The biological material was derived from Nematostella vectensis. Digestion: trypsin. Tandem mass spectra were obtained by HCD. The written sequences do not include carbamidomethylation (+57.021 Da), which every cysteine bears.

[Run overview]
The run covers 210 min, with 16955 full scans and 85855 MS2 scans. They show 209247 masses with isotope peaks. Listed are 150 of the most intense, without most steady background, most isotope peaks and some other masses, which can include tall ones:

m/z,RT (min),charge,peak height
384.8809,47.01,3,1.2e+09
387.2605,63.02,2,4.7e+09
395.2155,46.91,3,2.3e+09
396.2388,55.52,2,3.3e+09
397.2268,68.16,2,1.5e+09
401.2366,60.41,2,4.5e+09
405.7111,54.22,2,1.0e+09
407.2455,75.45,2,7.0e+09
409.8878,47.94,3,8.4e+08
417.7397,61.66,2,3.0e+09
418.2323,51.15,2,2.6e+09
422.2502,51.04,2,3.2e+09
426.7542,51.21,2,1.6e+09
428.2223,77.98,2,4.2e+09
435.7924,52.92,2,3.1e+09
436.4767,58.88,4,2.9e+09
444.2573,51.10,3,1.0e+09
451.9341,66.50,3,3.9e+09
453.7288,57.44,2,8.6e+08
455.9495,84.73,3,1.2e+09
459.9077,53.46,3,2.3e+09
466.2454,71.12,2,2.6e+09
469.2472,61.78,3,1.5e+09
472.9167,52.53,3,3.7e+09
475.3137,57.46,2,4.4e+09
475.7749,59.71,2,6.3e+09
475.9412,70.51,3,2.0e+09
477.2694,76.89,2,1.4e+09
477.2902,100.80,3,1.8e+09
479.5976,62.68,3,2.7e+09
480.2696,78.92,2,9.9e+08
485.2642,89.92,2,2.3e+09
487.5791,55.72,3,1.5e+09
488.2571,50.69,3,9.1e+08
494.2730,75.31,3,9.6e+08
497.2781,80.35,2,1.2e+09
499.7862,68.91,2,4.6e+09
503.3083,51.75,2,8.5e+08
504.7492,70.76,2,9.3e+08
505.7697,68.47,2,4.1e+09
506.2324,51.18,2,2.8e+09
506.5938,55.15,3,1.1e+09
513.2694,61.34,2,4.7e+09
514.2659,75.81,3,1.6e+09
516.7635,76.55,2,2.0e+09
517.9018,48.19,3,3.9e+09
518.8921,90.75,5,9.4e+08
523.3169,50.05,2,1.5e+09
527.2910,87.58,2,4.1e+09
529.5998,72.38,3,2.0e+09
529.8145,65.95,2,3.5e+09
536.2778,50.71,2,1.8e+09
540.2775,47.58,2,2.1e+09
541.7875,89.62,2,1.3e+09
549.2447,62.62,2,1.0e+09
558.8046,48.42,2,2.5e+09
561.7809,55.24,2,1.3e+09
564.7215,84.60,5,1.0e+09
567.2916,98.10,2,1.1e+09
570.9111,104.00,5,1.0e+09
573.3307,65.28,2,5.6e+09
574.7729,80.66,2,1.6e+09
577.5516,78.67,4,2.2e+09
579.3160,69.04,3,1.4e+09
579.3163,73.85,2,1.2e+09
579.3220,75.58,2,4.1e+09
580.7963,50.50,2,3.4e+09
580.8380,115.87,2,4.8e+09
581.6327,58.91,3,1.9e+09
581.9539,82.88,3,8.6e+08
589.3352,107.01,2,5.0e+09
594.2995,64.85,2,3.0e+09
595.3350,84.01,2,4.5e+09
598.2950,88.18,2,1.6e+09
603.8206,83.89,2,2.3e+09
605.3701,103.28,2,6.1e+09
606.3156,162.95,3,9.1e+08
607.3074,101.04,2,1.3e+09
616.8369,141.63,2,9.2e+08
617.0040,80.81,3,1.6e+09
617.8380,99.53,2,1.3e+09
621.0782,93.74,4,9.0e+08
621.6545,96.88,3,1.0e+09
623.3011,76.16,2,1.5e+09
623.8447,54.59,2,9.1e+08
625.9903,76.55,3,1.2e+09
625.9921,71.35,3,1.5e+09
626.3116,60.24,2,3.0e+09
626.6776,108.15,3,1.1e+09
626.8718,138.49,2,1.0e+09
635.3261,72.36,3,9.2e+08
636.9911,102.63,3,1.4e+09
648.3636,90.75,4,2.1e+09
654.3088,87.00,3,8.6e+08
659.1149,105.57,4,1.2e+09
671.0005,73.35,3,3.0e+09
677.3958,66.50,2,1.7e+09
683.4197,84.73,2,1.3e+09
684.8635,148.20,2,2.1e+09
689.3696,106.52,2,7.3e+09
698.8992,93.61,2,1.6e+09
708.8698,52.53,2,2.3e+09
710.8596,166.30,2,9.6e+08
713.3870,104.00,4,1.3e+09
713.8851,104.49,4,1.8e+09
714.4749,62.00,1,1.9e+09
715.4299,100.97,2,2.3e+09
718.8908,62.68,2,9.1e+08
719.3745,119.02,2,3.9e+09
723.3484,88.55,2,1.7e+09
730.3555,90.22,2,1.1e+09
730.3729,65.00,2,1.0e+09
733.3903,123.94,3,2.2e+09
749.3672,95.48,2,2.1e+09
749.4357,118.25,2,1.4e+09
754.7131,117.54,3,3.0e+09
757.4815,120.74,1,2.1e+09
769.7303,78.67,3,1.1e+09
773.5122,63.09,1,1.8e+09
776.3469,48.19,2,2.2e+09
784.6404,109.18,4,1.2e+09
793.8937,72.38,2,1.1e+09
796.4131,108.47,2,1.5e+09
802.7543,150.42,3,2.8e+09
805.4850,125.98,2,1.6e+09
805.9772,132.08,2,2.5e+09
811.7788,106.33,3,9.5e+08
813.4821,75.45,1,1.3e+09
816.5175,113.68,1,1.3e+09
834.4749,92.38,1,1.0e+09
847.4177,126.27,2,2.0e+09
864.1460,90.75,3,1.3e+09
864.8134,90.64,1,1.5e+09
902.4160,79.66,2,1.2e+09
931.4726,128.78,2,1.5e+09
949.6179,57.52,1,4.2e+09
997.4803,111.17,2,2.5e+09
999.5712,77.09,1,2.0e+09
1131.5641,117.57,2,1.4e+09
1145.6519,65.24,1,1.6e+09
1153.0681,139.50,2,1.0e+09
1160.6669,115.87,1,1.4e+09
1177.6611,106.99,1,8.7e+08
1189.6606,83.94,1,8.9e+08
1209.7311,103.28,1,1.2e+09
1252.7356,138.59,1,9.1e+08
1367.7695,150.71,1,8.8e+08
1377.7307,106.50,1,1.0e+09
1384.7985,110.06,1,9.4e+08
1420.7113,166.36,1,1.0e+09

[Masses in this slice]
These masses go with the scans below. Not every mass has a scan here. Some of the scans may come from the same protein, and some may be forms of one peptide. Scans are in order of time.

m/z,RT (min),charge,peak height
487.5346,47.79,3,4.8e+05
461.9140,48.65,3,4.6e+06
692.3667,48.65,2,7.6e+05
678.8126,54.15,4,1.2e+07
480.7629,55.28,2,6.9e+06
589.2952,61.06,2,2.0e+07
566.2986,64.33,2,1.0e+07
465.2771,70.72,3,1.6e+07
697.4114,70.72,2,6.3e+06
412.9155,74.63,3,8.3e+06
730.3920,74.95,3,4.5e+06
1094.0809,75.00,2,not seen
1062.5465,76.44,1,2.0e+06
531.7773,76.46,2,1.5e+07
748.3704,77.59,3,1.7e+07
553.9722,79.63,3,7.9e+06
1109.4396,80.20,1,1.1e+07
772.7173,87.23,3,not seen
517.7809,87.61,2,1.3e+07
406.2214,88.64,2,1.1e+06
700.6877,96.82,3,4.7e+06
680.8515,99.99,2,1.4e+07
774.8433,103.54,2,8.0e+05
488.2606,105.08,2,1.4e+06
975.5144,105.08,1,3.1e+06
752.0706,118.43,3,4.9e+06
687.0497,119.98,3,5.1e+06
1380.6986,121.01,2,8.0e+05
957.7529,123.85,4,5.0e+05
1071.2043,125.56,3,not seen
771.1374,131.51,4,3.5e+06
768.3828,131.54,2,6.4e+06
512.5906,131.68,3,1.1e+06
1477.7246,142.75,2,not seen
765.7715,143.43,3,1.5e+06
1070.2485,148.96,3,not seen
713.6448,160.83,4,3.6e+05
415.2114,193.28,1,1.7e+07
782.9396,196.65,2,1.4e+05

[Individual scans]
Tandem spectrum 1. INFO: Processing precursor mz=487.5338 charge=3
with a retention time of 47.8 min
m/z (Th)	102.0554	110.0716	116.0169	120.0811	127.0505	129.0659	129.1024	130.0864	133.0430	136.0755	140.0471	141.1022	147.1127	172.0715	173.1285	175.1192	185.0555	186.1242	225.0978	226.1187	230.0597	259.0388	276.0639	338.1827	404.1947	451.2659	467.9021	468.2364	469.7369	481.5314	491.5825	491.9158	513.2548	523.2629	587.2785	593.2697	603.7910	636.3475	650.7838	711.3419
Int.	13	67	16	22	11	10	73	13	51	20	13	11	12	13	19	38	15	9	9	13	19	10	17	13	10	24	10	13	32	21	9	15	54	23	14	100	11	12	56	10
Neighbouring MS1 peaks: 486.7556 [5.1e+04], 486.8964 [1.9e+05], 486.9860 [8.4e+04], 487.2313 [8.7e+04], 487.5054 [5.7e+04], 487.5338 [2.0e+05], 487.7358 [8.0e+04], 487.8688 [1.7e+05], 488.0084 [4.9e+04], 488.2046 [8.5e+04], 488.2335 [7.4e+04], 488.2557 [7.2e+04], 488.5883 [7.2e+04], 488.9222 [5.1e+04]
Ions assigned:
175.1192 → y1
338.1827 → y2
451.2659 → y3
469.7369 → y7++
513.2548 → y8++
593.2697 → y9++
650.7838 → y10++
276.0639 → b2
133.0430 → a1
481.5314 → precursor-H2O+++
102.0554 → immonium E
136.0755 → immonium Y
Candidate peptides:
* CDCSSREDIYR	99%
From: Epidermal retinol dehydrogenase 2 (NEMVEDRAFT_v1g194889, A7SZ09)

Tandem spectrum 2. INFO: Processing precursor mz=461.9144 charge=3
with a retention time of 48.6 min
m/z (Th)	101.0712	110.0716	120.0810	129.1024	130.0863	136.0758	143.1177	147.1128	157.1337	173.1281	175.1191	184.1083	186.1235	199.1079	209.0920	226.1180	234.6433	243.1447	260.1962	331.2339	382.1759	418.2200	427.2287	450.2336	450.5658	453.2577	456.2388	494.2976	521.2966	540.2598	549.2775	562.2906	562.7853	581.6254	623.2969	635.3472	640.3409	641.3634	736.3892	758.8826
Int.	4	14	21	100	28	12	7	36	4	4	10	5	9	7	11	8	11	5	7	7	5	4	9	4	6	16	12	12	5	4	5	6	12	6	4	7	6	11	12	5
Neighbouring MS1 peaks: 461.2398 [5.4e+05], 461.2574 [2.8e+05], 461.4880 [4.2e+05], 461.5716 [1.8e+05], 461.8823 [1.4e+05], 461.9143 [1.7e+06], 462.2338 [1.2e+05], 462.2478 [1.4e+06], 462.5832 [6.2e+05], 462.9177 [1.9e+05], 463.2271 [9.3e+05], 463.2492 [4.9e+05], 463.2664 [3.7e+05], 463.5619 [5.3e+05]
Ions assigned:
147.1128 → y1
260.1962 → y2
331.2339 → y3
494.2976 → y4
641.3634 → y5
635.3472 → y10++
243.1447 → b2
129.1024 → y1-H2O
130.0863 → y1-NH3
562.2906 → y9-H2O++
562.7853 → y9-NH3++
226.1180 → b2-NH3
456.2388 → precursor-NH3+++
382.1759 → internal FYA
101.0712 → immonium Q
120.0810 → immonium F
136.0758 → immonium Y
Candidate peptides:
* NKQEDKFYAIK	99%
From: Uncharacterized protein (NEMVEDRAFT_v1g115630, A7SEW2)

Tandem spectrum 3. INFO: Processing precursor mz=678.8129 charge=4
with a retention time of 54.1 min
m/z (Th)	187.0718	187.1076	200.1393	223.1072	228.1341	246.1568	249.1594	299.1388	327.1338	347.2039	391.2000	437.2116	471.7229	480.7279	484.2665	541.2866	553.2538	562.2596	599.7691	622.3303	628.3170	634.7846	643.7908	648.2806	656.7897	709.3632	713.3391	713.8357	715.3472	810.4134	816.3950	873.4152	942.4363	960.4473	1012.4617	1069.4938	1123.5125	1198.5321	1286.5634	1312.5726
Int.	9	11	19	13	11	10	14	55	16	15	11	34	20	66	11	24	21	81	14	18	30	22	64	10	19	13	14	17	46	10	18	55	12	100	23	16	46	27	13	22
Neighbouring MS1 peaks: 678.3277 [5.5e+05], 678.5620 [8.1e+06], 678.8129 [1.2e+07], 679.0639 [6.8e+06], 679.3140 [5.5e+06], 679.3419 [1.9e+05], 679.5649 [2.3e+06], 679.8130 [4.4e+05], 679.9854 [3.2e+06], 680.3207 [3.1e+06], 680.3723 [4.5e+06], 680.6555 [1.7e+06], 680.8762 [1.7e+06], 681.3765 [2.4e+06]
Ions assigned:
246.1568 → y2
347.2039 → y3
484.2665 → y4
541.2866 → y5
628.3170 → y6
715.3472 → y7
816.3950 → y8
873.4152 → y9
437.2116 → y9++
960.4473 → y10
480.7279 → y10++
1123.5125 → y11
562.2596 → y11++
1286.5634 → y12
643.7908 → y12++
187.1076 → b2
622.3303 → b6
709.3632 → b7
810.4134 → b8
1012.4617 → b10
1069.4938 → b11
1198.5321 → b12
599.7691 → b12++
1312.5726 → b13
656.7897 → b13++
713.3391 → b14++
942.4363 → y10-H2O
471.7229 → y10-H2O++
553.2538 → y11-H2O++
634.7846 → y12-H2O++
648.2806 → b13-NH3++
187.0718 → internal GE
200.1393 → internal LN-CO
228.1341 → internal LN
299.1388 → internal YY-CO
327.1338 → internal YY
391.2000 → internal NLY
713.8357 → b14++ iso1
Candidate peptides:
* VSLNHASTSDGENLYYSGTSSGHTAR as its M+1 isotope	99%
From: ShKT domain-containing protein (NEMVEDRAFT_v1g240821, A7RUQ3)

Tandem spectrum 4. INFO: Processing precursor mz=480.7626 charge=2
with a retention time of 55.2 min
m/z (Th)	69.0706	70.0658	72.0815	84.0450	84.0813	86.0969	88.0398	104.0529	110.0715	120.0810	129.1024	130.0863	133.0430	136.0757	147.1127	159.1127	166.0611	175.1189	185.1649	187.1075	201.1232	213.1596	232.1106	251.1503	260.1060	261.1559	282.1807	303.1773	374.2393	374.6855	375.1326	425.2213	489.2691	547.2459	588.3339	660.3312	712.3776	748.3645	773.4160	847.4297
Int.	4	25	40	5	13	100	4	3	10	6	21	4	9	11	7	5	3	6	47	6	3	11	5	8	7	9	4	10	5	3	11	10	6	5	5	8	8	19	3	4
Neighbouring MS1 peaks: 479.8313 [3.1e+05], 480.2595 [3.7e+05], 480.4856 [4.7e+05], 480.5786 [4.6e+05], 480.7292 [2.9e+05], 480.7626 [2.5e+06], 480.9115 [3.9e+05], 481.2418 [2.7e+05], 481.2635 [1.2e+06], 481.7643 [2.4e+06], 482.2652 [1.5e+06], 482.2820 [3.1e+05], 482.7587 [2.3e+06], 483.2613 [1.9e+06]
Ions assigned:
147.1127 → y1
261.1559 → y2
374.2393 → y3
489.2691 → y4
588.3339 → y5
748.3645 → y6
374.6855 → y6++
847.4297 → y7
213.1596 → b2
129.1024 → y1-H2O
130.0863 → y1-NH3
185.1649 → a2
232.1106 → internal VC-CO
260.1060 → internal VC
375.1326 → internal CVD
72.0815 → immonium V
84.0813 → immonium K-NH3
86.0969 → immonium L/I
88.0398 → immonium D
133.0430 → immonium C(cam)
Candidate peptides:
* IVCVDINK	99%
From: Epidermal retinol dehydrogenase 2 (NEMVEDRAFT_v1g194889, A7SZ09)

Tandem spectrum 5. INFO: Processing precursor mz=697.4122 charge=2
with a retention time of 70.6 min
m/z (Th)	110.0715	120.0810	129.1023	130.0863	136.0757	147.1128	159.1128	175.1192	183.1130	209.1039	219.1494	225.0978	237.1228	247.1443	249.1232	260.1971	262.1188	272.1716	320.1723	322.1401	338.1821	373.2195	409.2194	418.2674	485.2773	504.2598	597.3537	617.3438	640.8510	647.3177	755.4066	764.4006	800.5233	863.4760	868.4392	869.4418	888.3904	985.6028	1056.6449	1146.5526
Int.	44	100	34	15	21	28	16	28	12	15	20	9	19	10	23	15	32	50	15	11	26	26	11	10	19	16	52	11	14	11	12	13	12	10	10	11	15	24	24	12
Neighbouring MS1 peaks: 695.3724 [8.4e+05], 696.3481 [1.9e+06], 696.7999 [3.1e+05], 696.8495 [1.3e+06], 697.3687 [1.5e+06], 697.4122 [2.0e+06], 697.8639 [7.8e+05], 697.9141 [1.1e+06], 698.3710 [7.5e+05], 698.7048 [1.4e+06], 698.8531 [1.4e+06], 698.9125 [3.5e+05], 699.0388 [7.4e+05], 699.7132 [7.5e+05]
Ions assigned:
147.1128 → y1
260.1971 → y2
418.2674 → y4
800.5233 → y8
985.6028 → y10
1056.6449 → y11
597.3537 → y12++
338.1821 → b3
409.2194 → b4
764.4006 → b8
863.4760 → b9
129.1023 → y1-H2O
130.0863 → y1-NH3
183.1130 → b2-H2O
320.1723 → b3-H2O
110.0715 → immonium H
Candidate peptides:
* LSHANAAVVLSAIK	99%
From: AP complex subunit beta (NEMVEDRAFT_v1g190491, A7SJK8)

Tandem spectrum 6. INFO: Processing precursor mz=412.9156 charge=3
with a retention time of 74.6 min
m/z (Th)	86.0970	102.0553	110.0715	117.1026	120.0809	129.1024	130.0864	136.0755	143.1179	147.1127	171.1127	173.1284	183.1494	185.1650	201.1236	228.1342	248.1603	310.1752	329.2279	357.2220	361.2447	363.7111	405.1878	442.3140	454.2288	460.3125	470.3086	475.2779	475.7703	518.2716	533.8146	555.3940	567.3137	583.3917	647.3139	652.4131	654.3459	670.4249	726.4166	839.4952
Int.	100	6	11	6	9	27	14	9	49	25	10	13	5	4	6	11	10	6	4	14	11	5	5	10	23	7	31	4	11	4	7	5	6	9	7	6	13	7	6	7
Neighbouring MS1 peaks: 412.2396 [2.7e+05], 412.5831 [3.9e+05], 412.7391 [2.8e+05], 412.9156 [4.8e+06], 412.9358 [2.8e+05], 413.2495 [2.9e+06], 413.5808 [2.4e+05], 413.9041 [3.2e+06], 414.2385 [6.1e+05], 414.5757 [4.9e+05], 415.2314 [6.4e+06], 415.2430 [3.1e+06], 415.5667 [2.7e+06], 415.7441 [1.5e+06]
Ions assigned:
147.1127 → y1
460.3125 → y4
726.4166 → y6
363.7111 → y6++
839.4952 → y7
533.8146 → y9++
171.1127 → b2
129.1024 → y1-H2O
130.0864 → y1-NH3
475.2779 → y8-H2O++
475.7703 → y8-NH3++
143.1179 → a2
173.1284 → internal LS-CO
201.1236 → internal LS
228.1342 → internal VQ
86.0970 → immonium L/I
102.0553 → immonium E
110.0715 → immonium H
Candidate peptides:
* GIVQLHELSLK	90%
From: SGNH hydrolase-type esterase domain-containing protein (NEMVEDRAFT_v1g114326, A7SDI5)
Looks chimeric with: RSILLSIGSYK/3 at m/z 412.92, with y2 310.1752, b3 357.2220, y4 454.2288, b4 470.3086, y5 567.3137, b5 583.3917, y6 654.3459, b6 670.4249

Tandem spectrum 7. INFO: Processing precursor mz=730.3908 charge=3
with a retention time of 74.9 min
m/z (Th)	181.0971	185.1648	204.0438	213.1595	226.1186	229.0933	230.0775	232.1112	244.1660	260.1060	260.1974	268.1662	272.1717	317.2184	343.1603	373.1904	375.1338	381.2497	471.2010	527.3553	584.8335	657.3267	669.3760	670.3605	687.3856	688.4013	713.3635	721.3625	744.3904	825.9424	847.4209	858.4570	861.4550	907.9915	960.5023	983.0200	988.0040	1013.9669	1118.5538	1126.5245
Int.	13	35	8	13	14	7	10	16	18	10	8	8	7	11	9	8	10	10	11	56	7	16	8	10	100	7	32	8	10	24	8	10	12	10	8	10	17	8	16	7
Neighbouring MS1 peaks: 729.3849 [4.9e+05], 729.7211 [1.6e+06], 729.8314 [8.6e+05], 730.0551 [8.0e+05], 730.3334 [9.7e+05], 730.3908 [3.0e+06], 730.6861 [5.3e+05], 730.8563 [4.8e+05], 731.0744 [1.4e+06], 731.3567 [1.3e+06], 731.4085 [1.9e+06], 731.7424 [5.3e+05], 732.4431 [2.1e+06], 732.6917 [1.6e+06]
Ions assigned:
260.1974 → y2
744.3904 → y13++
858.4570 → y15++
907.9915 → y16++
988.0040 → y17++
213.1595 → b2
373.1904 → b3
185.1648 → a2
Candidate peptides:
* IVCVDIN(deam)KQANDQTVEVIK as its M+2 isotope	15%
* IVCVDINKQAN(deam)DQTVEVIK as its M+2 isotope	10%
* IVCVDINKQANDQTVEVIK as its M+3 isotope	5%
From: Epidermal retinol dehydrogenase 2 (NEMVEDRAFT_v1g194889, A7SZ09), if the peptide is right

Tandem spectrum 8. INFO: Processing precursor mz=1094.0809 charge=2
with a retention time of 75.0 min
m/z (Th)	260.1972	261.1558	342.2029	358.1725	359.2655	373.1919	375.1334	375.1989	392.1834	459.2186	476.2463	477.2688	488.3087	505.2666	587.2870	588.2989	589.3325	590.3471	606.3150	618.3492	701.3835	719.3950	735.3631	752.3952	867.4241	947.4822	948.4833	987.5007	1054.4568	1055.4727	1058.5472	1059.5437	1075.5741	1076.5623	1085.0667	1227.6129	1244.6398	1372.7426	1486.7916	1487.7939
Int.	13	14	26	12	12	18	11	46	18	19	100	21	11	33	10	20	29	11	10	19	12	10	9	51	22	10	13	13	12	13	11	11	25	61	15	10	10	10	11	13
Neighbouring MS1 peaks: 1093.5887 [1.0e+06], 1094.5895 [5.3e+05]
Ions assigned:
260.1972 → y2
359.2655 → y3
488.3087 → y4
1244.6398 → y11
1372.7426 → y12
1486.7916 → y13
987.5007 → y17++
373.1919 → b3
587.2870 → b5
1227.6129 → y11-NH3
1085.0667 → precursor-NH3++
1487.7939 → y13 iso1
Candidate peptides:
* IVCVDINKQANDQTVEVIK as its M+1 isotope	99%
From: Epidermal retinol dehydrogenase 2 (NEMVEDRAFT_v1g194889, A7SZ09)

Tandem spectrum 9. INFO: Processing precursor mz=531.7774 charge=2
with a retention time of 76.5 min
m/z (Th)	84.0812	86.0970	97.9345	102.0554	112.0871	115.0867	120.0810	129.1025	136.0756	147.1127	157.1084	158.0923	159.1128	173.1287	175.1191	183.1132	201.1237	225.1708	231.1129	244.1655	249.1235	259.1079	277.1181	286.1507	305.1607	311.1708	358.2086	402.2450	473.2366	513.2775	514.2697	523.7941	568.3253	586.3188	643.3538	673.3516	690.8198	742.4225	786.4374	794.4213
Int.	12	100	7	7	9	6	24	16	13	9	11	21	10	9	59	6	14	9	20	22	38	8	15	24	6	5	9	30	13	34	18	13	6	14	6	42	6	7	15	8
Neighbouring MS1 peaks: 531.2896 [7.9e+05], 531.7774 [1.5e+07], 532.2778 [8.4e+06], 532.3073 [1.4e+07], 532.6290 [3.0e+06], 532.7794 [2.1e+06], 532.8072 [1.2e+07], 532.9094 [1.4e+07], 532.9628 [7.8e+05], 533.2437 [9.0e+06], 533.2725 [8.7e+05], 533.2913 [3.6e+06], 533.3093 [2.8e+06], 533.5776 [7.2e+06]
Ions assigned:
147.1127 → y1
244.1655 → y2
358.2086 → y3
473.2366 → y4
586.3188 → y5
673.3516 → y6
786.4374 → y7
277.1181 → b2
129.1025 → y1-H2O
259.1079 → b2-H2O
102.0554 → a1
249.1235 → a2
173.1287 → internal LS-CO
183.1132 → internal LS-H2O
201.1237 → internal LS
84.0812 → immonium K-NH3
86.0970 → immonium L/I
120.0810 → immonium F
Candidate peptides:
* EFLSLDNPK	99%
From: Uncharacterized protein (NEMVEDRAFT_v1g115630, A7SEW2)
Looks chimeric with: RLPEFVFR/2 at m/z 532.31, with y1 175.1191, y4 568.3253, b5 643.3538, b6 742.4225, y6 794.4213

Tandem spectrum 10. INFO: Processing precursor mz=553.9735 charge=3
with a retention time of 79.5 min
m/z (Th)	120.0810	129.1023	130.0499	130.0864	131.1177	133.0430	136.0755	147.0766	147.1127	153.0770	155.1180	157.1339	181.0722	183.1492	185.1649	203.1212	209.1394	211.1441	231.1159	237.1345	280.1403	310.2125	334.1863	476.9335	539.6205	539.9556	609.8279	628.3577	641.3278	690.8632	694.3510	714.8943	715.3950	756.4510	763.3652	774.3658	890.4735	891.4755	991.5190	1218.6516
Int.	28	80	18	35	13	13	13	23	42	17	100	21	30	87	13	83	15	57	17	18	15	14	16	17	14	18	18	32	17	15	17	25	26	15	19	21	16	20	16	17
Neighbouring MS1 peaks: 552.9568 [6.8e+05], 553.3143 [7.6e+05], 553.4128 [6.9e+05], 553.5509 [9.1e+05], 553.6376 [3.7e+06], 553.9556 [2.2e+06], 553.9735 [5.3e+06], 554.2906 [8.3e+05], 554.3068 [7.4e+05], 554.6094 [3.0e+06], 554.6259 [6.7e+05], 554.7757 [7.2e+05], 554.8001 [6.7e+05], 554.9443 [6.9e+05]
Ions assigned:
147.1127 → y1
890.4735 → y7
991.5190 → y8
1218.6516 → y10
609.8279 → y10++
714.8943 → y12++
476.9335 → y12+++
231.1159 → b2
129.1023 → y1-H2O
130.0864 → y1-NH3
203.1212 → a2
310.2125 → internal PIV
133.0430 → immonium C(cam)
715.3950 → y12++ iso1
891.4755 → y7 iso1
Candidate peptides:
* VMPIVQTCLDNIKK as its M+1 isotope	85%
From: Uncharacterized protein (NEMVEDRAFT_v1g160673, A7RMS6)

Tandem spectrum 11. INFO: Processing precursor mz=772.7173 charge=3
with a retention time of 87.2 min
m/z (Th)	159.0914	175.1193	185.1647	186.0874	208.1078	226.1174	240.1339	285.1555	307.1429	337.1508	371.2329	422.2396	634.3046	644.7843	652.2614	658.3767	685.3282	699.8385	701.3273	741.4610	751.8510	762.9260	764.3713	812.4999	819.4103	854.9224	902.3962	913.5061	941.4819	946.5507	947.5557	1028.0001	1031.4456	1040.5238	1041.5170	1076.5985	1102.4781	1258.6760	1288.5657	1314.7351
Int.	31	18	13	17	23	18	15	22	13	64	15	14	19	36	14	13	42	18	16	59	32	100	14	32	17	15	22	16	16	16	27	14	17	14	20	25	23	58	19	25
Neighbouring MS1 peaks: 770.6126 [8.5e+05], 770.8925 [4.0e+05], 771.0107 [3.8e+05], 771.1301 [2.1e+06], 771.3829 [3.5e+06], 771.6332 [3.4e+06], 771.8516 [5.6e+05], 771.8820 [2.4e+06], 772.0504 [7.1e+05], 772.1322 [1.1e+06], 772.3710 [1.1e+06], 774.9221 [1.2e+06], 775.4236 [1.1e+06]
Ions assigned:
741.4610 → y6
371.2329 → y6++
812.4999 → y7
1314.7351 → y11
Candidate peptides:
* SGTTSTFCGTPEYLAPEVLRK as its M+2 isotope	60%
From: Uncharacterized protein (NEMVEDRAFT_v1g115630, A7SEW2), if the peptide is right

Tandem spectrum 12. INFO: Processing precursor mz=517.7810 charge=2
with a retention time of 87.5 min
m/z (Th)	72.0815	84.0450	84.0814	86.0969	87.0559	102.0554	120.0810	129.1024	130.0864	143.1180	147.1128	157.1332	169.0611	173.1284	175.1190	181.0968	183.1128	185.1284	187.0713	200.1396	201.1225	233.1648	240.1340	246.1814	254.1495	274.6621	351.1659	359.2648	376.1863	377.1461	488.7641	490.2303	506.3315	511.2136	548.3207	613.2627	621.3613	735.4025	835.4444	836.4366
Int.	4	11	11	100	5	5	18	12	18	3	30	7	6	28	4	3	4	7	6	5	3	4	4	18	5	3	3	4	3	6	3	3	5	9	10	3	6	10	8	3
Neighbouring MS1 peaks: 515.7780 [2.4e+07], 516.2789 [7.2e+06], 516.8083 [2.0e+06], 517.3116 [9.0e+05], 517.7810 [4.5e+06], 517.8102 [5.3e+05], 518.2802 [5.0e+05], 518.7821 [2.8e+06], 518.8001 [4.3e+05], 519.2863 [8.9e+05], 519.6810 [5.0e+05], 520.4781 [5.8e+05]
Ions assigned:
147.1128 → y1
246.1814 → y2
359.2648 → y3
506.3315 → y4
621.3613 → y5
735.4025 → y6
187.0713 → b2
129.1024 → y1-H2O
130.0864 → y1-NH3
169.0611 → b2-H2O
511.2136 → b5-H2O
102.0554 → a1
376.1863 → internal DFI
377.1461 → internal NDF
490.2303 → internal LNDF
72.0815 → immonium V
84.0450 → immonium E-H2O
84.0814 → immonium K-NH3
86.0969 → immonium L/I
87.0559 → immonium N
120.0810 → immonium F
Candidate peptides:
* EGLNDFIVK	99%
From: Uncharacterized protein (NEMVEDRAFT_v1g115630, A7SEW2)

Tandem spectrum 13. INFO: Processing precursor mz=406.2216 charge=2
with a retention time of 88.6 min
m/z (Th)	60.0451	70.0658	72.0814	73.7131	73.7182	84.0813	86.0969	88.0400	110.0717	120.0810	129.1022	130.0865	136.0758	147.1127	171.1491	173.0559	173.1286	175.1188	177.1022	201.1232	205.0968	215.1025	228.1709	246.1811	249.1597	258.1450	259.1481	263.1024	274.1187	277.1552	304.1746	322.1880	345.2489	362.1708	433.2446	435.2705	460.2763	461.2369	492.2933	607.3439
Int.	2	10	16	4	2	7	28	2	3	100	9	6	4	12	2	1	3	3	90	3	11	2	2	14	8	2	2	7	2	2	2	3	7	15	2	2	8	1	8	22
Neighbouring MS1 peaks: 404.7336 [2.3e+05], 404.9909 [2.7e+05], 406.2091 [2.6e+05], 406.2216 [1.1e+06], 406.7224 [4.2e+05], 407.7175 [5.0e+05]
Ions assigned:
147.1127 → y1
246.1811 → y2
345.2489 → y3
460.2763 → y4
607.3439 → y5
304.1746 → y5++
205.0968 → b2
129.1022 → y1-H2O
130.0865 → y1-NH3
228.1709 → y2-H2O
177.1022 → a2
215.1025 → internal DV
263.1024 → internal FD
362.1708 → internal FDV
461.2369 → internal FDVV
72.0814 → immonium V
84.0813 → immonium K-NH3
88.0400 → immonium D
120.0810 → immonium F
Candidate peptides:
* GFFDVVK	99%
From: Uncharacterized protein (NEMVEDRAFT_v1g160673, A7RMS6)

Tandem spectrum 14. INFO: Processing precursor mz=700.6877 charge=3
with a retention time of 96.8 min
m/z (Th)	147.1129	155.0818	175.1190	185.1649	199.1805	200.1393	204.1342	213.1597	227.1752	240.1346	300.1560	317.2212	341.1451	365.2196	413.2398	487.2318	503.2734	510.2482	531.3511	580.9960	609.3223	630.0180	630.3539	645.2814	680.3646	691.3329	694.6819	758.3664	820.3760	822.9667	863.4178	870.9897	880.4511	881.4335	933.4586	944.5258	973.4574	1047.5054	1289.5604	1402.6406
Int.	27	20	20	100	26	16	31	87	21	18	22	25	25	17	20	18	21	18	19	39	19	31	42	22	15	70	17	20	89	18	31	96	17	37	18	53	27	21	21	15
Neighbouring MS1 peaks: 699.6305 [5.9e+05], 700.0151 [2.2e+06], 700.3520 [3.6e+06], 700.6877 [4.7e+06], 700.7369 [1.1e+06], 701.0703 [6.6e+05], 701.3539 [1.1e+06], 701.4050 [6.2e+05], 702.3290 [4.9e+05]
Ions assigned: none made
Candidate peptides: not identified

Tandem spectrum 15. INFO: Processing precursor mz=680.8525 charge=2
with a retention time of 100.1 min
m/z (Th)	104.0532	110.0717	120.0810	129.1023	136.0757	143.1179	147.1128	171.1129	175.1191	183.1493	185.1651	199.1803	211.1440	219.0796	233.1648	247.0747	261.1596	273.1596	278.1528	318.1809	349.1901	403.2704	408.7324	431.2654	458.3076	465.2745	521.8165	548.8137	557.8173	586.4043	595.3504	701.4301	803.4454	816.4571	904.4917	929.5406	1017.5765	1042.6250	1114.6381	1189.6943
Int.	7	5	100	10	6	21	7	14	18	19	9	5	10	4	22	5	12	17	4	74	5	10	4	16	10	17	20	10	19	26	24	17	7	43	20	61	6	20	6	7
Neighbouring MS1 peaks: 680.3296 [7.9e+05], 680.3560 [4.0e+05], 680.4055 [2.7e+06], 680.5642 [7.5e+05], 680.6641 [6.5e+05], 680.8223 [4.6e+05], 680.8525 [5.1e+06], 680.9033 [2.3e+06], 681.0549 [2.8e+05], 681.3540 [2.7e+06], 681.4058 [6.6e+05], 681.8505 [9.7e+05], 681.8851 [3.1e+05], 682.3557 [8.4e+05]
Ions assigned:
147.1128 → y1
278.1528 → y2
349.1901 → y3
803.4454 → y7
904.4917 → y8
1017.5765 → y9
1114.6381 → y10
557.8173 → y10++
247.0747 → b2
129.1023 → y1-H2O
548.8137 → y10-H2O++
219.0796 → a2
104.0532 → immonium M
Candidate peptides:
* MDPLTNLQVAMK	90%
From: AP complex subunit beta (NEMVEDRAFT_v1g190491, A7SJK8)
Looks chimeric with: GLFIIDDKGILR/2 at m/z 680.40, with b2 171.1129, y1 175.1191, b3 318.1809, b4 431.2654, y4 458.3076, y5 586.4043, y6 701.4301, y7 816.4571, y8 929.5406, y9 1042.6250, y10 1189.6943

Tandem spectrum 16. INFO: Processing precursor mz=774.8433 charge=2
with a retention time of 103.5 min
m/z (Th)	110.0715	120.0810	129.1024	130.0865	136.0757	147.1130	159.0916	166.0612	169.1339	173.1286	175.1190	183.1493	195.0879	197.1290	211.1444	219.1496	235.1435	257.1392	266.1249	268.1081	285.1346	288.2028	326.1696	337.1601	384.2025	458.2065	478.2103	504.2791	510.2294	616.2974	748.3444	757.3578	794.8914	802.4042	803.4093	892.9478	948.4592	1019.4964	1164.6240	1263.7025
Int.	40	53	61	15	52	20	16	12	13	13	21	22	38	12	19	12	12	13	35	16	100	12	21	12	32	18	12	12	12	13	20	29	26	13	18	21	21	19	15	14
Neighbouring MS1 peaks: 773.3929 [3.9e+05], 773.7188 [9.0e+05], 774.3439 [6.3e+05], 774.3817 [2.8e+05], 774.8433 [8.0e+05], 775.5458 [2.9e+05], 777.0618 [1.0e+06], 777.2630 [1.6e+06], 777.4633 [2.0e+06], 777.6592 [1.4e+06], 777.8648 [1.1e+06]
Ions assigned:
175.1190 → y1
757.3578 → y6
120.0810 → immonium F
136.0757 → immonium Y
159.0916 → immonium W
Candidate peptides:
* AWCEMIGSQYFR as its M+1 isotope	30%
From: phospholipase A2 (NEMVEDRAFT_v1g94443, A7RV24), if the peptide is right

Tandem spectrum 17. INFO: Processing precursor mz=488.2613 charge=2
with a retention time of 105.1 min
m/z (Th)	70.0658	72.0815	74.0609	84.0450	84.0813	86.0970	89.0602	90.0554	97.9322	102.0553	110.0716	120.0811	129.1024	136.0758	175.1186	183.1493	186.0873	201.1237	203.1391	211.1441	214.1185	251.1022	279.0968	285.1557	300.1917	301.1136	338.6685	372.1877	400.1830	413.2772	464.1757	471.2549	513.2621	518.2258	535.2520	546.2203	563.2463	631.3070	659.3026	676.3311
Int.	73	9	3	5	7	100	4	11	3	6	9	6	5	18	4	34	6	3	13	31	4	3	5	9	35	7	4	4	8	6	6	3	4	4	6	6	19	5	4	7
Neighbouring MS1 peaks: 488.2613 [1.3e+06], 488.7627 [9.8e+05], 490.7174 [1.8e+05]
Ions assigned:
90.0554 → y1
203.1391 → y2
300.1917 → y3
413.2772 → y4
279.0968 → b2
464.1757 → b4
563.2463 → b5
676.3311 → b6
546.2203 → b5-NH3
659.3026 → b6-NH3
251.1022 → a2
535.2520 → a5
183.1493 → internal LP-CO
186.0873 → internal AN
211.1441 → internal LP
214.1185 → internal NV
285.1557 → internal ANV
301.1136 → internal DAN
400.1830 → internal DANV
70.0658 → immonium P
72.0815 → immonium V
86.0970 → immonium L/I
136.0758 → immonium Y
Candidate peptides:
* YDANVLPLA	99%
From: ShKT domain-containing protein (NEMVEDRAFT_v1g240821, A7RUQ3)

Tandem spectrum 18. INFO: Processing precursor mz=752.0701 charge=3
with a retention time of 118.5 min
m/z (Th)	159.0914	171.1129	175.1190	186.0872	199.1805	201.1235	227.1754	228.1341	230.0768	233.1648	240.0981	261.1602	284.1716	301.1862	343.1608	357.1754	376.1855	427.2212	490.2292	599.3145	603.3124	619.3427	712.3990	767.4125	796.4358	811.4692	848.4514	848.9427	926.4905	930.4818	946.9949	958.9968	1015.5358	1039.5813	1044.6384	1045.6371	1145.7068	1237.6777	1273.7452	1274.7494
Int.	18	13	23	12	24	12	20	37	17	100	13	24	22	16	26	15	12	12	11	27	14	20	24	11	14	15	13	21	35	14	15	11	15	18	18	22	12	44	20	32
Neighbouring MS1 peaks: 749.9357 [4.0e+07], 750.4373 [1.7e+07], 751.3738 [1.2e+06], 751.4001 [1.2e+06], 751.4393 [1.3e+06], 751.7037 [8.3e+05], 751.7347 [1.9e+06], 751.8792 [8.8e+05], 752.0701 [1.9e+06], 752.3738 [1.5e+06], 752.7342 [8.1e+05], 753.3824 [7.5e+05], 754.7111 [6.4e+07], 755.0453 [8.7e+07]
Ions assigned:
284.1716 → y2
599.3145 → y5
712.3990 → y6
811.4692 → y7
926.4905 → y8
1039.5813 → y9
1237.6777 → y11
619.3427 → y11++
261.1602 → b2
376.1855 → b3
490.2292 → b5
603.3124 → b6
233.1648 → a2
171.1129 → internal GL
186.0872 → internal AN
199.1805 → internal LI-CO
201.1235 → internal LS
227.1754 → internal LI
228.1341 → internal GGL
230.0768 → internal DGG
343.1608 → internal LDGG
427.2212 → internal PTLD
Candidate peptides:
* FLDGGLIANNPTLDVLSEVHK as its M+2 isotope	95%
From: phospholipase A2 (NEMVEDRAFT_v1g94443, A7RV24)

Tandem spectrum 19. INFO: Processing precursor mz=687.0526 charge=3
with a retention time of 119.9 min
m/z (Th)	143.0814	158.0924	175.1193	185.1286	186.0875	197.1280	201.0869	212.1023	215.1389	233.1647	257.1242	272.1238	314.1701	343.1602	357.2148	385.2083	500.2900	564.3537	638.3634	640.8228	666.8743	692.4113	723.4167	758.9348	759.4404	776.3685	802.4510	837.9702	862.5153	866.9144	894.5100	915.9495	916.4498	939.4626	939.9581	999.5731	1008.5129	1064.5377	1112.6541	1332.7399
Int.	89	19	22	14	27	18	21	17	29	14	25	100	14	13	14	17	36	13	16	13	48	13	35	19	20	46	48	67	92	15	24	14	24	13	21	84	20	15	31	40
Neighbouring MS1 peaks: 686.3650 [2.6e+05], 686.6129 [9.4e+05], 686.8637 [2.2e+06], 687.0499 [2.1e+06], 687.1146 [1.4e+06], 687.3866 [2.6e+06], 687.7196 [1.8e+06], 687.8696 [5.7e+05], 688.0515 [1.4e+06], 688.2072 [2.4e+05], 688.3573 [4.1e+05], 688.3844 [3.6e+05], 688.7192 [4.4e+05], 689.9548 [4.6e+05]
Ions assigned:
175.1193 → y1
564.3537 → y4
692.4113 → y5
862.5153 → y7
999.5731 → y8
500.2900 → y8++
1112.6541 → y9
638.3634 → y10++
1332.7399 → y11
666.8743 → y11++
723.4167 → y12++
758.9348 → y13++
802.4510 → y14++
837.9702 → y15++
894.5100 → y16++
143.0814 → b2
272.1238 → b3
385.2083 → b4
158.0924 → y1-NH3
357.2148 → a4
185.1286 → internal IA
201.0869 → internal AE
314.1701 → internal AEI
759.4404 → y13++ iso1
Candidate peptides:
* AAEIASAIGYLHGLQIIYR	99%
From: Uncharacterized protein (NEMVEDRAFT_v1g115630, A7SEW2)

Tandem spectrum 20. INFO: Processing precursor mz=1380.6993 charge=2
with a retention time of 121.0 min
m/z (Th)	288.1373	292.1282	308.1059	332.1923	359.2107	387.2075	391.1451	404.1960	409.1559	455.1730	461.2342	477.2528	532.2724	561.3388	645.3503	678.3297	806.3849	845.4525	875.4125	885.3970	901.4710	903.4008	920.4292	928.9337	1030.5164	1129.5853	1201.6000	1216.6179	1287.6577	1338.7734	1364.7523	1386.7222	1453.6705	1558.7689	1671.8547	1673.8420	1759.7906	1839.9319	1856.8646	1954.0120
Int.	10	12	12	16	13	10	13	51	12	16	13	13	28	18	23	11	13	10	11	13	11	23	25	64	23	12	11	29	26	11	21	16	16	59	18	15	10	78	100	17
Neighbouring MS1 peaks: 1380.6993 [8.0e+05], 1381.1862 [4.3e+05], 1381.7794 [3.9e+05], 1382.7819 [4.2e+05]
Ions assigned:
332.1923 → y3
461.2342 → y4
532.2724 → y5
645.3503 → y6
901.4710 → y8
1030.5164 → y9
1129.5853 → y10
1216.6179 → y11
1287.6577 → y12
1386.7222 → y13
1558.7689 → y15
1671.8547 → y16
1839.9319 → y18
288.1373 → b3
387.2075 → b4
678.3297 → b6
806.3849 → b7
920.4292 → b8
1201.6000 → b11
903.4008 → b8-NH3
359.2107 → a4
292.1282 → internal YQ
Candidate peptides:
* MVGVYQQNPALGDVASVEQQLAENAK as its M+1 isotope	90%
From: Uncharacterized protein (NEMVEDRAFT_v1g160673, A7RMS6)

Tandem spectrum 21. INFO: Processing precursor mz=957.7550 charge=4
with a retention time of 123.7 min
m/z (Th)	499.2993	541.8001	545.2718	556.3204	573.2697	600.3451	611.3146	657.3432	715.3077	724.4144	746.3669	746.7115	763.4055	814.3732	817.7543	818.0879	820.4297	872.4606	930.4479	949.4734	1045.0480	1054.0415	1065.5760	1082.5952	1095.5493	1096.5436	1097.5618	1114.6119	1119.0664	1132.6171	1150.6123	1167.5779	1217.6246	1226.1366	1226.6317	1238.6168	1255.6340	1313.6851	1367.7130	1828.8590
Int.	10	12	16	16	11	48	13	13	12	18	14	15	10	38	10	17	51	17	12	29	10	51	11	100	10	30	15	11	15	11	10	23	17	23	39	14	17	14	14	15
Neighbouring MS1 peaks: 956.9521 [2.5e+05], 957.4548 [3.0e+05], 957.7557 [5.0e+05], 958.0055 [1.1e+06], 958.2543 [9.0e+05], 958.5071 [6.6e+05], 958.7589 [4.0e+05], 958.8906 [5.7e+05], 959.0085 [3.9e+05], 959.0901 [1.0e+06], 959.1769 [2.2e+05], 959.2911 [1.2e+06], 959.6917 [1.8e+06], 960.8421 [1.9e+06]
Ions assigned:
499.2993 → y4
556.3204 → y5
872.4606 → y8
1082.5952 → y10
541.8001 → y10++
1054.0415 → y20++
1313.6851 → b13
1065.5760 → y10-NH3
573.2697 → b6-NH3
611.3146 → internal PASQLN
Candidate peptides:
* NSFGLAPASQLNLPTPLPPNQSAETSLPLNTTGPVQR	60%
From: AP complex subunit beta (NEMVEDRAFT_v1g190491, A7SJK8), if the peptide is right

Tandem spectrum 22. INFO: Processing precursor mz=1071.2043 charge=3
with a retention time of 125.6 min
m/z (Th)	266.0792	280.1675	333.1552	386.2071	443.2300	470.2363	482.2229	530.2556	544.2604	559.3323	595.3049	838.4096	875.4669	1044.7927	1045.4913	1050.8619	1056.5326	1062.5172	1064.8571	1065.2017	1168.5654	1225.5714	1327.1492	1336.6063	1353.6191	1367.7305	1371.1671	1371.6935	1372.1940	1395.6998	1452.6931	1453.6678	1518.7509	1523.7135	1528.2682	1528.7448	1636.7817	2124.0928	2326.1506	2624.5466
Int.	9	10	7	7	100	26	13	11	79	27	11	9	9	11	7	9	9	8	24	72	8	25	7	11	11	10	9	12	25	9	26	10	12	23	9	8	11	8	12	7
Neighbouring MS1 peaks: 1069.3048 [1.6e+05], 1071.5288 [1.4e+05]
Ions assigned:
559.3323 → y4
280.1675 → y4++
386.2071 → y6++
443.2300 → y7++
544.2604 → y9++
1371.1671 → y24++
470.2363 → b4
1395.6998 → b12
2124.0928 → b19
2326.1506 → b21
1518.7509 → b27++
1452.6931 → b26-NH3++
1367.7305 → a12
1064.8571 → precursor-H2O+++
1065.2017 → precursor-NH3+++
Candidate peptides:
* RPTDTQELVQQVLSLATQDSDNPDLRDR as its M+1 isotope	90%
From: AP complex subunit beta (NEMVEDRAFT_v1g190491, A7SJK8)

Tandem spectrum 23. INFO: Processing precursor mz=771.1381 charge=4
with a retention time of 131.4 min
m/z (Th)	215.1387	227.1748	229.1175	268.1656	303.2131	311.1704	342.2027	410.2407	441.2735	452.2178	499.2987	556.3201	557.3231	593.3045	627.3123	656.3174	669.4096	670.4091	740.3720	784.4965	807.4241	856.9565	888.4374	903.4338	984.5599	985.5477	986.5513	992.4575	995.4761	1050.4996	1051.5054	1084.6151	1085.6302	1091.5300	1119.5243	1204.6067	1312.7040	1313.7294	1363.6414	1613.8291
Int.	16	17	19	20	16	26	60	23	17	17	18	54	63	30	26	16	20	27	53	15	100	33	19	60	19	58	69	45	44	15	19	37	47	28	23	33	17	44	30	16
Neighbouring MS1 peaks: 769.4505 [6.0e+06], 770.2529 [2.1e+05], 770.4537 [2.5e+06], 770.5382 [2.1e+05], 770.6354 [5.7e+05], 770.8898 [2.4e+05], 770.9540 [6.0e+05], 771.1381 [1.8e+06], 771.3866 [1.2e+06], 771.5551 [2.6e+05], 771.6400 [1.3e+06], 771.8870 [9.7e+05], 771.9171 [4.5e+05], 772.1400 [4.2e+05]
Ions assigned:
303.2131 → y2
992.4575 → y9
1091.5300 → y10
1204.6067 → y11
1613.8291 → y15
807.4241 → y15++
856.9565 → y16++
593.3045 → b5
740.3720 → b6
903.4338 → b7
452.2178 → b7++
1050.4996 → b8
1119.5243 → b9-H2O
311.1704 → internal PVN
342.2027 → internal LDI
410.2407 → internal VPVN
1051.5054 → b8 iso1
Candidate peptides:
* NHLDIFYFSTMVPVNVLVSNAGNMDRK	90%
From: AP complex subunit beta (NEMVEDRAFT_v1g190491, A7SJK8)

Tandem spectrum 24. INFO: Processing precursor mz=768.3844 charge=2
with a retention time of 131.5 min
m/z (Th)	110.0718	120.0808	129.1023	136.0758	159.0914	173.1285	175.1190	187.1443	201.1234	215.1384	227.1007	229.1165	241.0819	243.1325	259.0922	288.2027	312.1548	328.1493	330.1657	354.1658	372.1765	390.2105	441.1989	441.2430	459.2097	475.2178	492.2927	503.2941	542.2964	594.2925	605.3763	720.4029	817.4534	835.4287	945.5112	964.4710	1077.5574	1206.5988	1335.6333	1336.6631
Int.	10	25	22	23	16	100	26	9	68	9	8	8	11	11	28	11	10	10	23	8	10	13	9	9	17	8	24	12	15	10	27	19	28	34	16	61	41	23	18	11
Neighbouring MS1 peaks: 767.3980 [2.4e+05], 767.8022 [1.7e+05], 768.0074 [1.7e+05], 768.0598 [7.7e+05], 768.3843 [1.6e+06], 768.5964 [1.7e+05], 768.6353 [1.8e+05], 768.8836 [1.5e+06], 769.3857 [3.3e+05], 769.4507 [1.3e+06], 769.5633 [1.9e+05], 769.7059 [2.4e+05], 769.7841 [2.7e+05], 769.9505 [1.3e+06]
Ions assigned:
175.1190 → y1
288.2027 → y2
492.2927 → y4
605.3763 → y5
720.4029 → y6
835.4287 → y7
964.4710 → y8
1077.5574 → y9
1206.5988 → y10
1335.6333 → y11
201.1234 → b2
330.1657 → b3
459.2097 → b4
312.1548 → b3-H2O
441.1989 → b4-H2O
173.1285 → a2
215.1384 → internal LE-CO
229.1165 → internal DL
241.0819 → internal EE-H2O
243.1325 → internal LE
259.0922 → internal EE
354.1658 → internal LEE-H2O
372.1765 → internal LEE
120.0808 → immonium F
Candidate peptides:
* SLEELEDDLGFLR	99%
From: Prefoldin subunit 3 (NEMVEDRAFT_v1g176056, A7T0Y5)

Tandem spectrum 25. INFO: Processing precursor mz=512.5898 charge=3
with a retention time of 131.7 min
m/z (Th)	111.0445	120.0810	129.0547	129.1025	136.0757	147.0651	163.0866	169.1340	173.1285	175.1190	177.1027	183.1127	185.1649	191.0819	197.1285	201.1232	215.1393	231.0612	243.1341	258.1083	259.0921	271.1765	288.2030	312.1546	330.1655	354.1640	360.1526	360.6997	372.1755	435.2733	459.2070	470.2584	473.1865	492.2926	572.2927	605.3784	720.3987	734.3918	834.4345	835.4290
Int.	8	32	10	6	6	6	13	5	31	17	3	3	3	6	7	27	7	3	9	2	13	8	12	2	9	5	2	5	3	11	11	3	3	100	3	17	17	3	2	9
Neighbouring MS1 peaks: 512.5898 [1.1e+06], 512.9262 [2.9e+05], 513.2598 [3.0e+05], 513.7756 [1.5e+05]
The same neutral mass as scan 24, at another charge and at about the same time. The peaks in common include scan 24's b3, b4, y1, y2, y4, y5, y6 and y7.
Ions assigned:
175.1190 → y1
288.2030 → y2
435.2733 → y3
492.2926 → y4
605.3784 → y5
720.3987 → y6
835.4290 → y7
201.1232 → b2
330.1655 → b3
459.2070 → b4
572.2927 → b5
271.1765 → y2-NH3
183.1127 → b2-H2O
312.1546 → b3-H2O
173.1285 → a2
215.1393 → internal LE-CO
231.0612 → internal DD
243.1341 → internal LE
259.0921 → internal EE
354.1640 → internal LEE-H2O
372.1755 → internal LEE
473.1865 → internal LEDD
120.0810 → immonium F
Candidate peptides:
* SLEELEDDLGFLR	99%
From: Prefoldin subunit 3 (NEMVEDRAFT_v1g176056, A7T0Y5)

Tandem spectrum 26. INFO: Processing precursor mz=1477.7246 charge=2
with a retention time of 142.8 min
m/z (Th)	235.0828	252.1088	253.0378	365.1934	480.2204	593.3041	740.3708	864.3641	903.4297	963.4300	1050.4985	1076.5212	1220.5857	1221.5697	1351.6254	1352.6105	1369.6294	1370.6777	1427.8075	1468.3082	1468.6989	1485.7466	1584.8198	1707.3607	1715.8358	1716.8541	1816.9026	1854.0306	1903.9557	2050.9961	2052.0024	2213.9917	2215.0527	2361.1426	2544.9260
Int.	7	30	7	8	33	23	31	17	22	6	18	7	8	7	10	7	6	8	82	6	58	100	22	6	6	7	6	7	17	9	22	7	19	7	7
Ions assigned:
864.3641 → y8
963.4300 → y9
1076.5212 → y10
1485.7466 → y14
1584.8198 → y15
1715.8358 → y16
1816.9026 → y17
1903.9557 → y18
2050.9961 → y19
2361.1426 → y21
252.1088 → b2
365.1934 → b3
480.2204 → b4
593.3041 → b5
740.3708 → b6
903.4297 → b7
1050.4985 → b8
1369.6294 → b11
1468.6989 → b12
1370.6777 → y13-H2O
235.0828 → b2-NH3
1220.5857 → b10-H2O
1221.5697 → b10-NH3
1351.6254 → b11-H2O
1352.6105 → b11-NH3
2052.0024 → y19 iso1
Candidate peptides:
* NHLDIFYFSTMVPVNVLVSNAGNMDR as its M+1 isotope	99%
From: AP complex subunit beta (NEMVEDRAFT_v1g190491, A7SJK8)

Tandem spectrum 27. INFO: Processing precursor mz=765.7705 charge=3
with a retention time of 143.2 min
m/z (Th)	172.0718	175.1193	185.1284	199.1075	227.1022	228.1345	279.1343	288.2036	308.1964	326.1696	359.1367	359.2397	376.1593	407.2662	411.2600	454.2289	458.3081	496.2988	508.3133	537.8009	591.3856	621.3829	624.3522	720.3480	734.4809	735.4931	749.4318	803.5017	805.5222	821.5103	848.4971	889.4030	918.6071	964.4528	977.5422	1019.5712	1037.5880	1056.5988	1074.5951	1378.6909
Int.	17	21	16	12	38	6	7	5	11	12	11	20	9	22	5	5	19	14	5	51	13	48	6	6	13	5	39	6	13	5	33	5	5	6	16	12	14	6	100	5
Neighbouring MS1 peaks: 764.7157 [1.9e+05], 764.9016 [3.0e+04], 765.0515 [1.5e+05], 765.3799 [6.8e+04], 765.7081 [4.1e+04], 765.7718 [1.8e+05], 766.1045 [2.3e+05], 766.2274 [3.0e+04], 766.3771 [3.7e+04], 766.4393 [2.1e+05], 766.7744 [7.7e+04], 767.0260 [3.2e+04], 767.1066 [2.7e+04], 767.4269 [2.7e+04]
Ions assigned:
175.1193 → y1
288.2036 → y2
359.2397 → y3
458.3081 → y4
749.4318 → y6
848.4971 → y7
977.5422 → y8
1074.5951 → y9
537.8009 → y9++
185.1284 → b2
591.3856 → b6
805.5222 → b8
918.6071 → b9
199.1075 → internal EP-CO
227.1022 → internal EP
228.1345 → internal VQ
308.1964 → internal PPL
326.1696 → internal PEV
407.2662 → internal PPLV
411.2600 → internal PLVT
454.2289 → internal PEVQ
508.3133 → internal PPLVT
Candidate peptides:
* LAPPLVTLLSSEPEVQYVALR	99%
From: AP complex subunit beta (NEMVEDRAFT_v1g190491, A7SJK8)

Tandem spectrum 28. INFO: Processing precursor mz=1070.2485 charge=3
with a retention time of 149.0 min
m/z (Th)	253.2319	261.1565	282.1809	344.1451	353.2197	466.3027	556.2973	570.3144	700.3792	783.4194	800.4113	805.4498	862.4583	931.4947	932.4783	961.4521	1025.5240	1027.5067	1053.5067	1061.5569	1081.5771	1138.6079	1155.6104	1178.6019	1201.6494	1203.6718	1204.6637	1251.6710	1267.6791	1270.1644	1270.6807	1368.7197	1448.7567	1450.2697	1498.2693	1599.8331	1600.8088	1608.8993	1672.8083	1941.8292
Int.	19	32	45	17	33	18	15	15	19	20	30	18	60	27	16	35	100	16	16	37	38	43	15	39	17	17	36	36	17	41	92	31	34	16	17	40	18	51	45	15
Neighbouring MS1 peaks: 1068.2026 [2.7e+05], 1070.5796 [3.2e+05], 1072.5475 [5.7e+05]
Ions assigned:
261.1565 → y2
805.4498 → y7
862.4583 → y8
1025.5240 → y9
1138.6079 → y10
1251.6710 → y11
1608.8993 → y14
1204.6637 → y21++
1270.1644 → y22++
1448.7567 → y25++
1498.2693 → y26++
556.2973 → b5
800.4113 → b7
1599.8331 → b14
1081.5771 → y19-NH3++
344.1451 → internal VED
Candidate peptides:
* VLVEDIMTQAEEKLPIFILYGSTIKDNK as its M+1 isotope	90%
From: VPS10 domain-containing protein (NEMVEDRAFT_v1g242499, A7S315)

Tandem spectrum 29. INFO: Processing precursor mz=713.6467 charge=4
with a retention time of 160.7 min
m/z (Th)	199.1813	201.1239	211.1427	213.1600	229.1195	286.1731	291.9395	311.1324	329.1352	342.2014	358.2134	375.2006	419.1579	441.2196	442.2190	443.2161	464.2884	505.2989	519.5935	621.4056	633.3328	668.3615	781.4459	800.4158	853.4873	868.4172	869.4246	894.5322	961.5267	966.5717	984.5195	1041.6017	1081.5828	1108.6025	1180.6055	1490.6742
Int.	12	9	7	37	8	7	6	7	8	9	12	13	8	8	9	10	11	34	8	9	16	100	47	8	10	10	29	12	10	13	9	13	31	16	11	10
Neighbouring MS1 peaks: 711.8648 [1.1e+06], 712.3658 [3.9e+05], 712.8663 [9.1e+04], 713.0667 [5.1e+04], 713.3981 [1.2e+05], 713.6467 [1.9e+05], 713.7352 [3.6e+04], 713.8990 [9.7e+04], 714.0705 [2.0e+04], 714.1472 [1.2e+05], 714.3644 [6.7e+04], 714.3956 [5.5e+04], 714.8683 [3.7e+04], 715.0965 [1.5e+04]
Ions assigned:
505.2989 → y5
668.3615 → y6
781.4459 → y7
894.5322 → y8
1041.6017 → y9
213.1600 → b2
800.4158 → b7
201.1239 → internal VE-CO
211.1427 → internal LP
229.1195 → internal VE
342.2014 → internal LVE
358.2134 → internal PIF
Candidate peptides:
* VLVEDIMTQAEEKLPIFILYGSTIK as its M+1 isotope	90%
From: VPS10 domain-containing protein (NEMVEDRAFT_v1g242499, A7S315)

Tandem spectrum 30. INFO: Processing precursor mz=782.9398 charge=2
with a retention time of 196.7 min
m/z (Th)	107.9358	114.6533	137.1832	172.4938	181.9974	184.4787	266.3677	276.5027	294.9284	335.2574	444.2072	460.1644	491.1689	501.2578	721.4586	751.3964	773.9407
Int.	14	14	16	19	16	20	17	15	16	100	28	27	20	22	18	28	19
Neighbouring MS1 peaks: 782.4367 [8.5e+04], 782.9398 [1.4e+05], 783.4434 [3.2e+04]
Ions assigned:
501.2578 → b4
773.9407 → precursor-H2O++
Candidate peptides:
* NLCLFLVAKCKAK	35%
From: Kazal-like domain-containing protein (NEMVEDRAFT_v1g82884, A7RI85), if the peptide is right

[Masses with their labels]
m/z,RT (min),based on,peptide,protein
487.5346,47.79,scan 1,CDCSSREDIYR,Epidermal retinol dehydrogenase 2 (A7SZ09)
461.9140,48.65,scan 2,NKQEDKFYAIK,Uncharacterized protein (A7SEW2)
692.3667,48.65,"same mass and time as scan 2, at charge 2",NKQEDKFYAIK,Uncharacterized protein (A7SEW2)
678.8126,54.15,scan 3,VSLNHASTSDGENLYYSGTSSGHTAR as its M+1 isotope,ShKT domain-containing protein (A7RUQ3)
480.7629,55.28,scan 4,IVCVDINK,Epidermal retinol dehydrogenase 2 (A7SZ09)
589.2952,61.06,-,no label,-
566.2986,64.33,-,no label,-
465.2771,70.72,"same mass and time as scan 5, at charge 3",LSHANAAVVLSAIK,AP complex subunit beta (A7SJK8)
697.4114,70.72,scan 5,LSHANAAVVLSAIK,AP complex subunit beta (A7SJK8)
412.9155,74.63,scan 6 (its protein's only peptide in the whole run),GIVQLHELSLK,SGNH hydrolase-type esterase domain-containing protein (A7SDI5) (rests on one peptide)
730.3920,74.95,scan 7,IVCVDIN(deam)KQANDQTVEVIK as its M+2 isotope (only a guess),"Epidermal retinol dehydrogenase 2 (A7SZ09), if the peptide is right"
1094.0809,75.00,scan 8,IVCVDINKQANDQTVEVIK as its M+1 isotope,Epidermal retinol dehydrogenase 2 (A7SZ09)
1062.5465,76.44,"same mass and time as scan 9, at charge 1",EFLSLDNPK,Uncharacterized protein (A7SEW2)
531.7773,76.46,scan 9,EFLSLDNPK,Uncharacterized protein (A7SEW2)
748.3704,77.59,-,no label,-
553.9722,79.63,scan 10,VMPIVQTCLDNIKK as its M+1 isotope,Uncharacterized protein (A7RMS6)
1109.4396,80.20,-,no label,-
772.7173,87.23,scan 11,SGTTSTFCGTPEYLAPEVLRK as its M+2 isotope (uncertain),"Uncharacterized protein (A7SEW2), if the peptide is right"
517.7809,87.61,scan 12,EGLNDFIVK,Uncharacterized protein (A7SEW2)
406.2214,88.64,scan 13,GFFDVVK,Uncharacterized protein (A7RMS6)
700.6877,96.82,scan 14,no label,-
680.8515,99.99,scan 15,MDPLTNLQVAMK,AP complex subunit beta (A7SJK8)
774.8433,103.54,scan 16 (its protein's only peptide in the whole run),AWCEMIGSQYFR as its M+1 isotope (only a guess),"phospholipase A2 (A7RV24), if the peptide is right (rests on one peptide)"
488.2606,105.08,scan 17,YDANVLPLA,ShKT domain-containing protein (A7RUQ3)
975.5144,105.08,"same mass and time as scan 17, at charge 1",YDANVLPLA,ShKT domain-containing protein (A7RUQ3)
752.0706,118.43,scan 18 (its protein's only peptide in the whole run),FLDGGLIANNPTLDVLSEVHK as its M+2 isotope,phospholipase A2 (A7RV24) (rests on one peptide)
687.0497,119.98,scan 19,AAEIASAIGYLHGLQIIYR,Uncharacterized protein (A7SEW2)
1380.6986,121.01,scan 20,MVGVYQQNPALGDVASVEQQLAENAK as its M+1 isotope,Uncharacterized protein (A7RMS6)
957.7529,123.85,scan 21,NSFGLAPASQLNLPTPLPPNQSAETSLPLNTTGPVQR (uncertain),"AP complex subunit beta (A7SJK8), if the peptide is right"
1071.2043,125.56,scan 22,RPTDTQELVQQVLSLATQDSDNPDLRDR as its M+1 isotope,AP complex subunit beta (A7SJK8)
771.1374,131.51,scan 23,NHLDIFYFSTMVPVNVLVSNAGNMDRK,AP complex subunit beta (A7SJK8)
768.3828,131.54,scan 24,SLEELEDDLGFLR,Prefoldin subunit 3 (A7T0Y5)
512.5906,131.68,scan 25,SLEELEDDLGFLR,Prefoldin subunit 3 (A7T0Y5)
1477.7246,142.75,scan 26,NHLDIFYFSTMVPVNVLVSNAGNMDR as its M+1 isotope,AP complex subunit beta (A7SJK8)
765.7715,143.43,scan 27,LAPPLVTLLSSEPEVQYVALR,AP complex subunit beta (A7SJK8)
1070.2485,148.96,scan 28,VLVEDIMTQAEEKLPIFILYGSTIKDNK as its M+1 isotope,VPS10 domain-containing protein (A7S315)
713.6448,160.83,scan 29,VLVEDIMTQAEEKLPIFILYGSTIK as its M+1 isotope,VPS10 domain-containing protein (A7S315)
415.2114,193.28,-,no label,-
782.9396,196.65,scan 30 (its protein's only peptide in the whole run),NLCLFLVAKCKAK (only a guess),"Kazal-like domain-containing protein (A7RI85), if the peptide is right (rests on one peptide)"

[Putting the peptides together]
- Scans 1, 4 and 8: 3 peptides of Epidermal retinol dehydrogenase 2 (NEMVEDRAFT_v1g194889, A7SZ09). These scans cover residues 64-82 and 93-103 of its 305 residues. Scan 7 may belong here too.
- Scans 2, 9, 12 and 19: 4 peptides of Uncharacterized protein (NEMVEDRAFT_v1g115630, A7SEW2). These scans cover residues 7-15, 30-38, 93-103 and 179-197 of its 410 residues. Scan 11 may belong here too.
- Scans 3 and 17: 2 peptides of ShKT domain-containing protein (NEMVEDRAFT_v1g240821, A7RUQ3). These scans cover residues 132-157 and 232-240 of its 240 residues.
- Scans 5, 15, 22, 23, 26 and 27: 6 peptides of AP complex subunit beta (NEMVEDRAFT_v1g190491, A7SJK8). These scans cover residues 249-262, 285-305, 496-523 and 799-837 of its 882 residues. Scan 21 may belong here too.
- Scans 10, 13 and 20: 3 peptides of Uncharacterized protein (NEMVEDRAFT_v1g160673, A7RMS6). These scans cover residues 70-76, 239-252 and 363-388 of its 520 residues.
- Scans 28 and 29: 2 peptides of VPS10 domain-containing protein (NEMVEDRAFT_v1g242499, A7S315). These scans cover residues 448-475 of its 743 residues.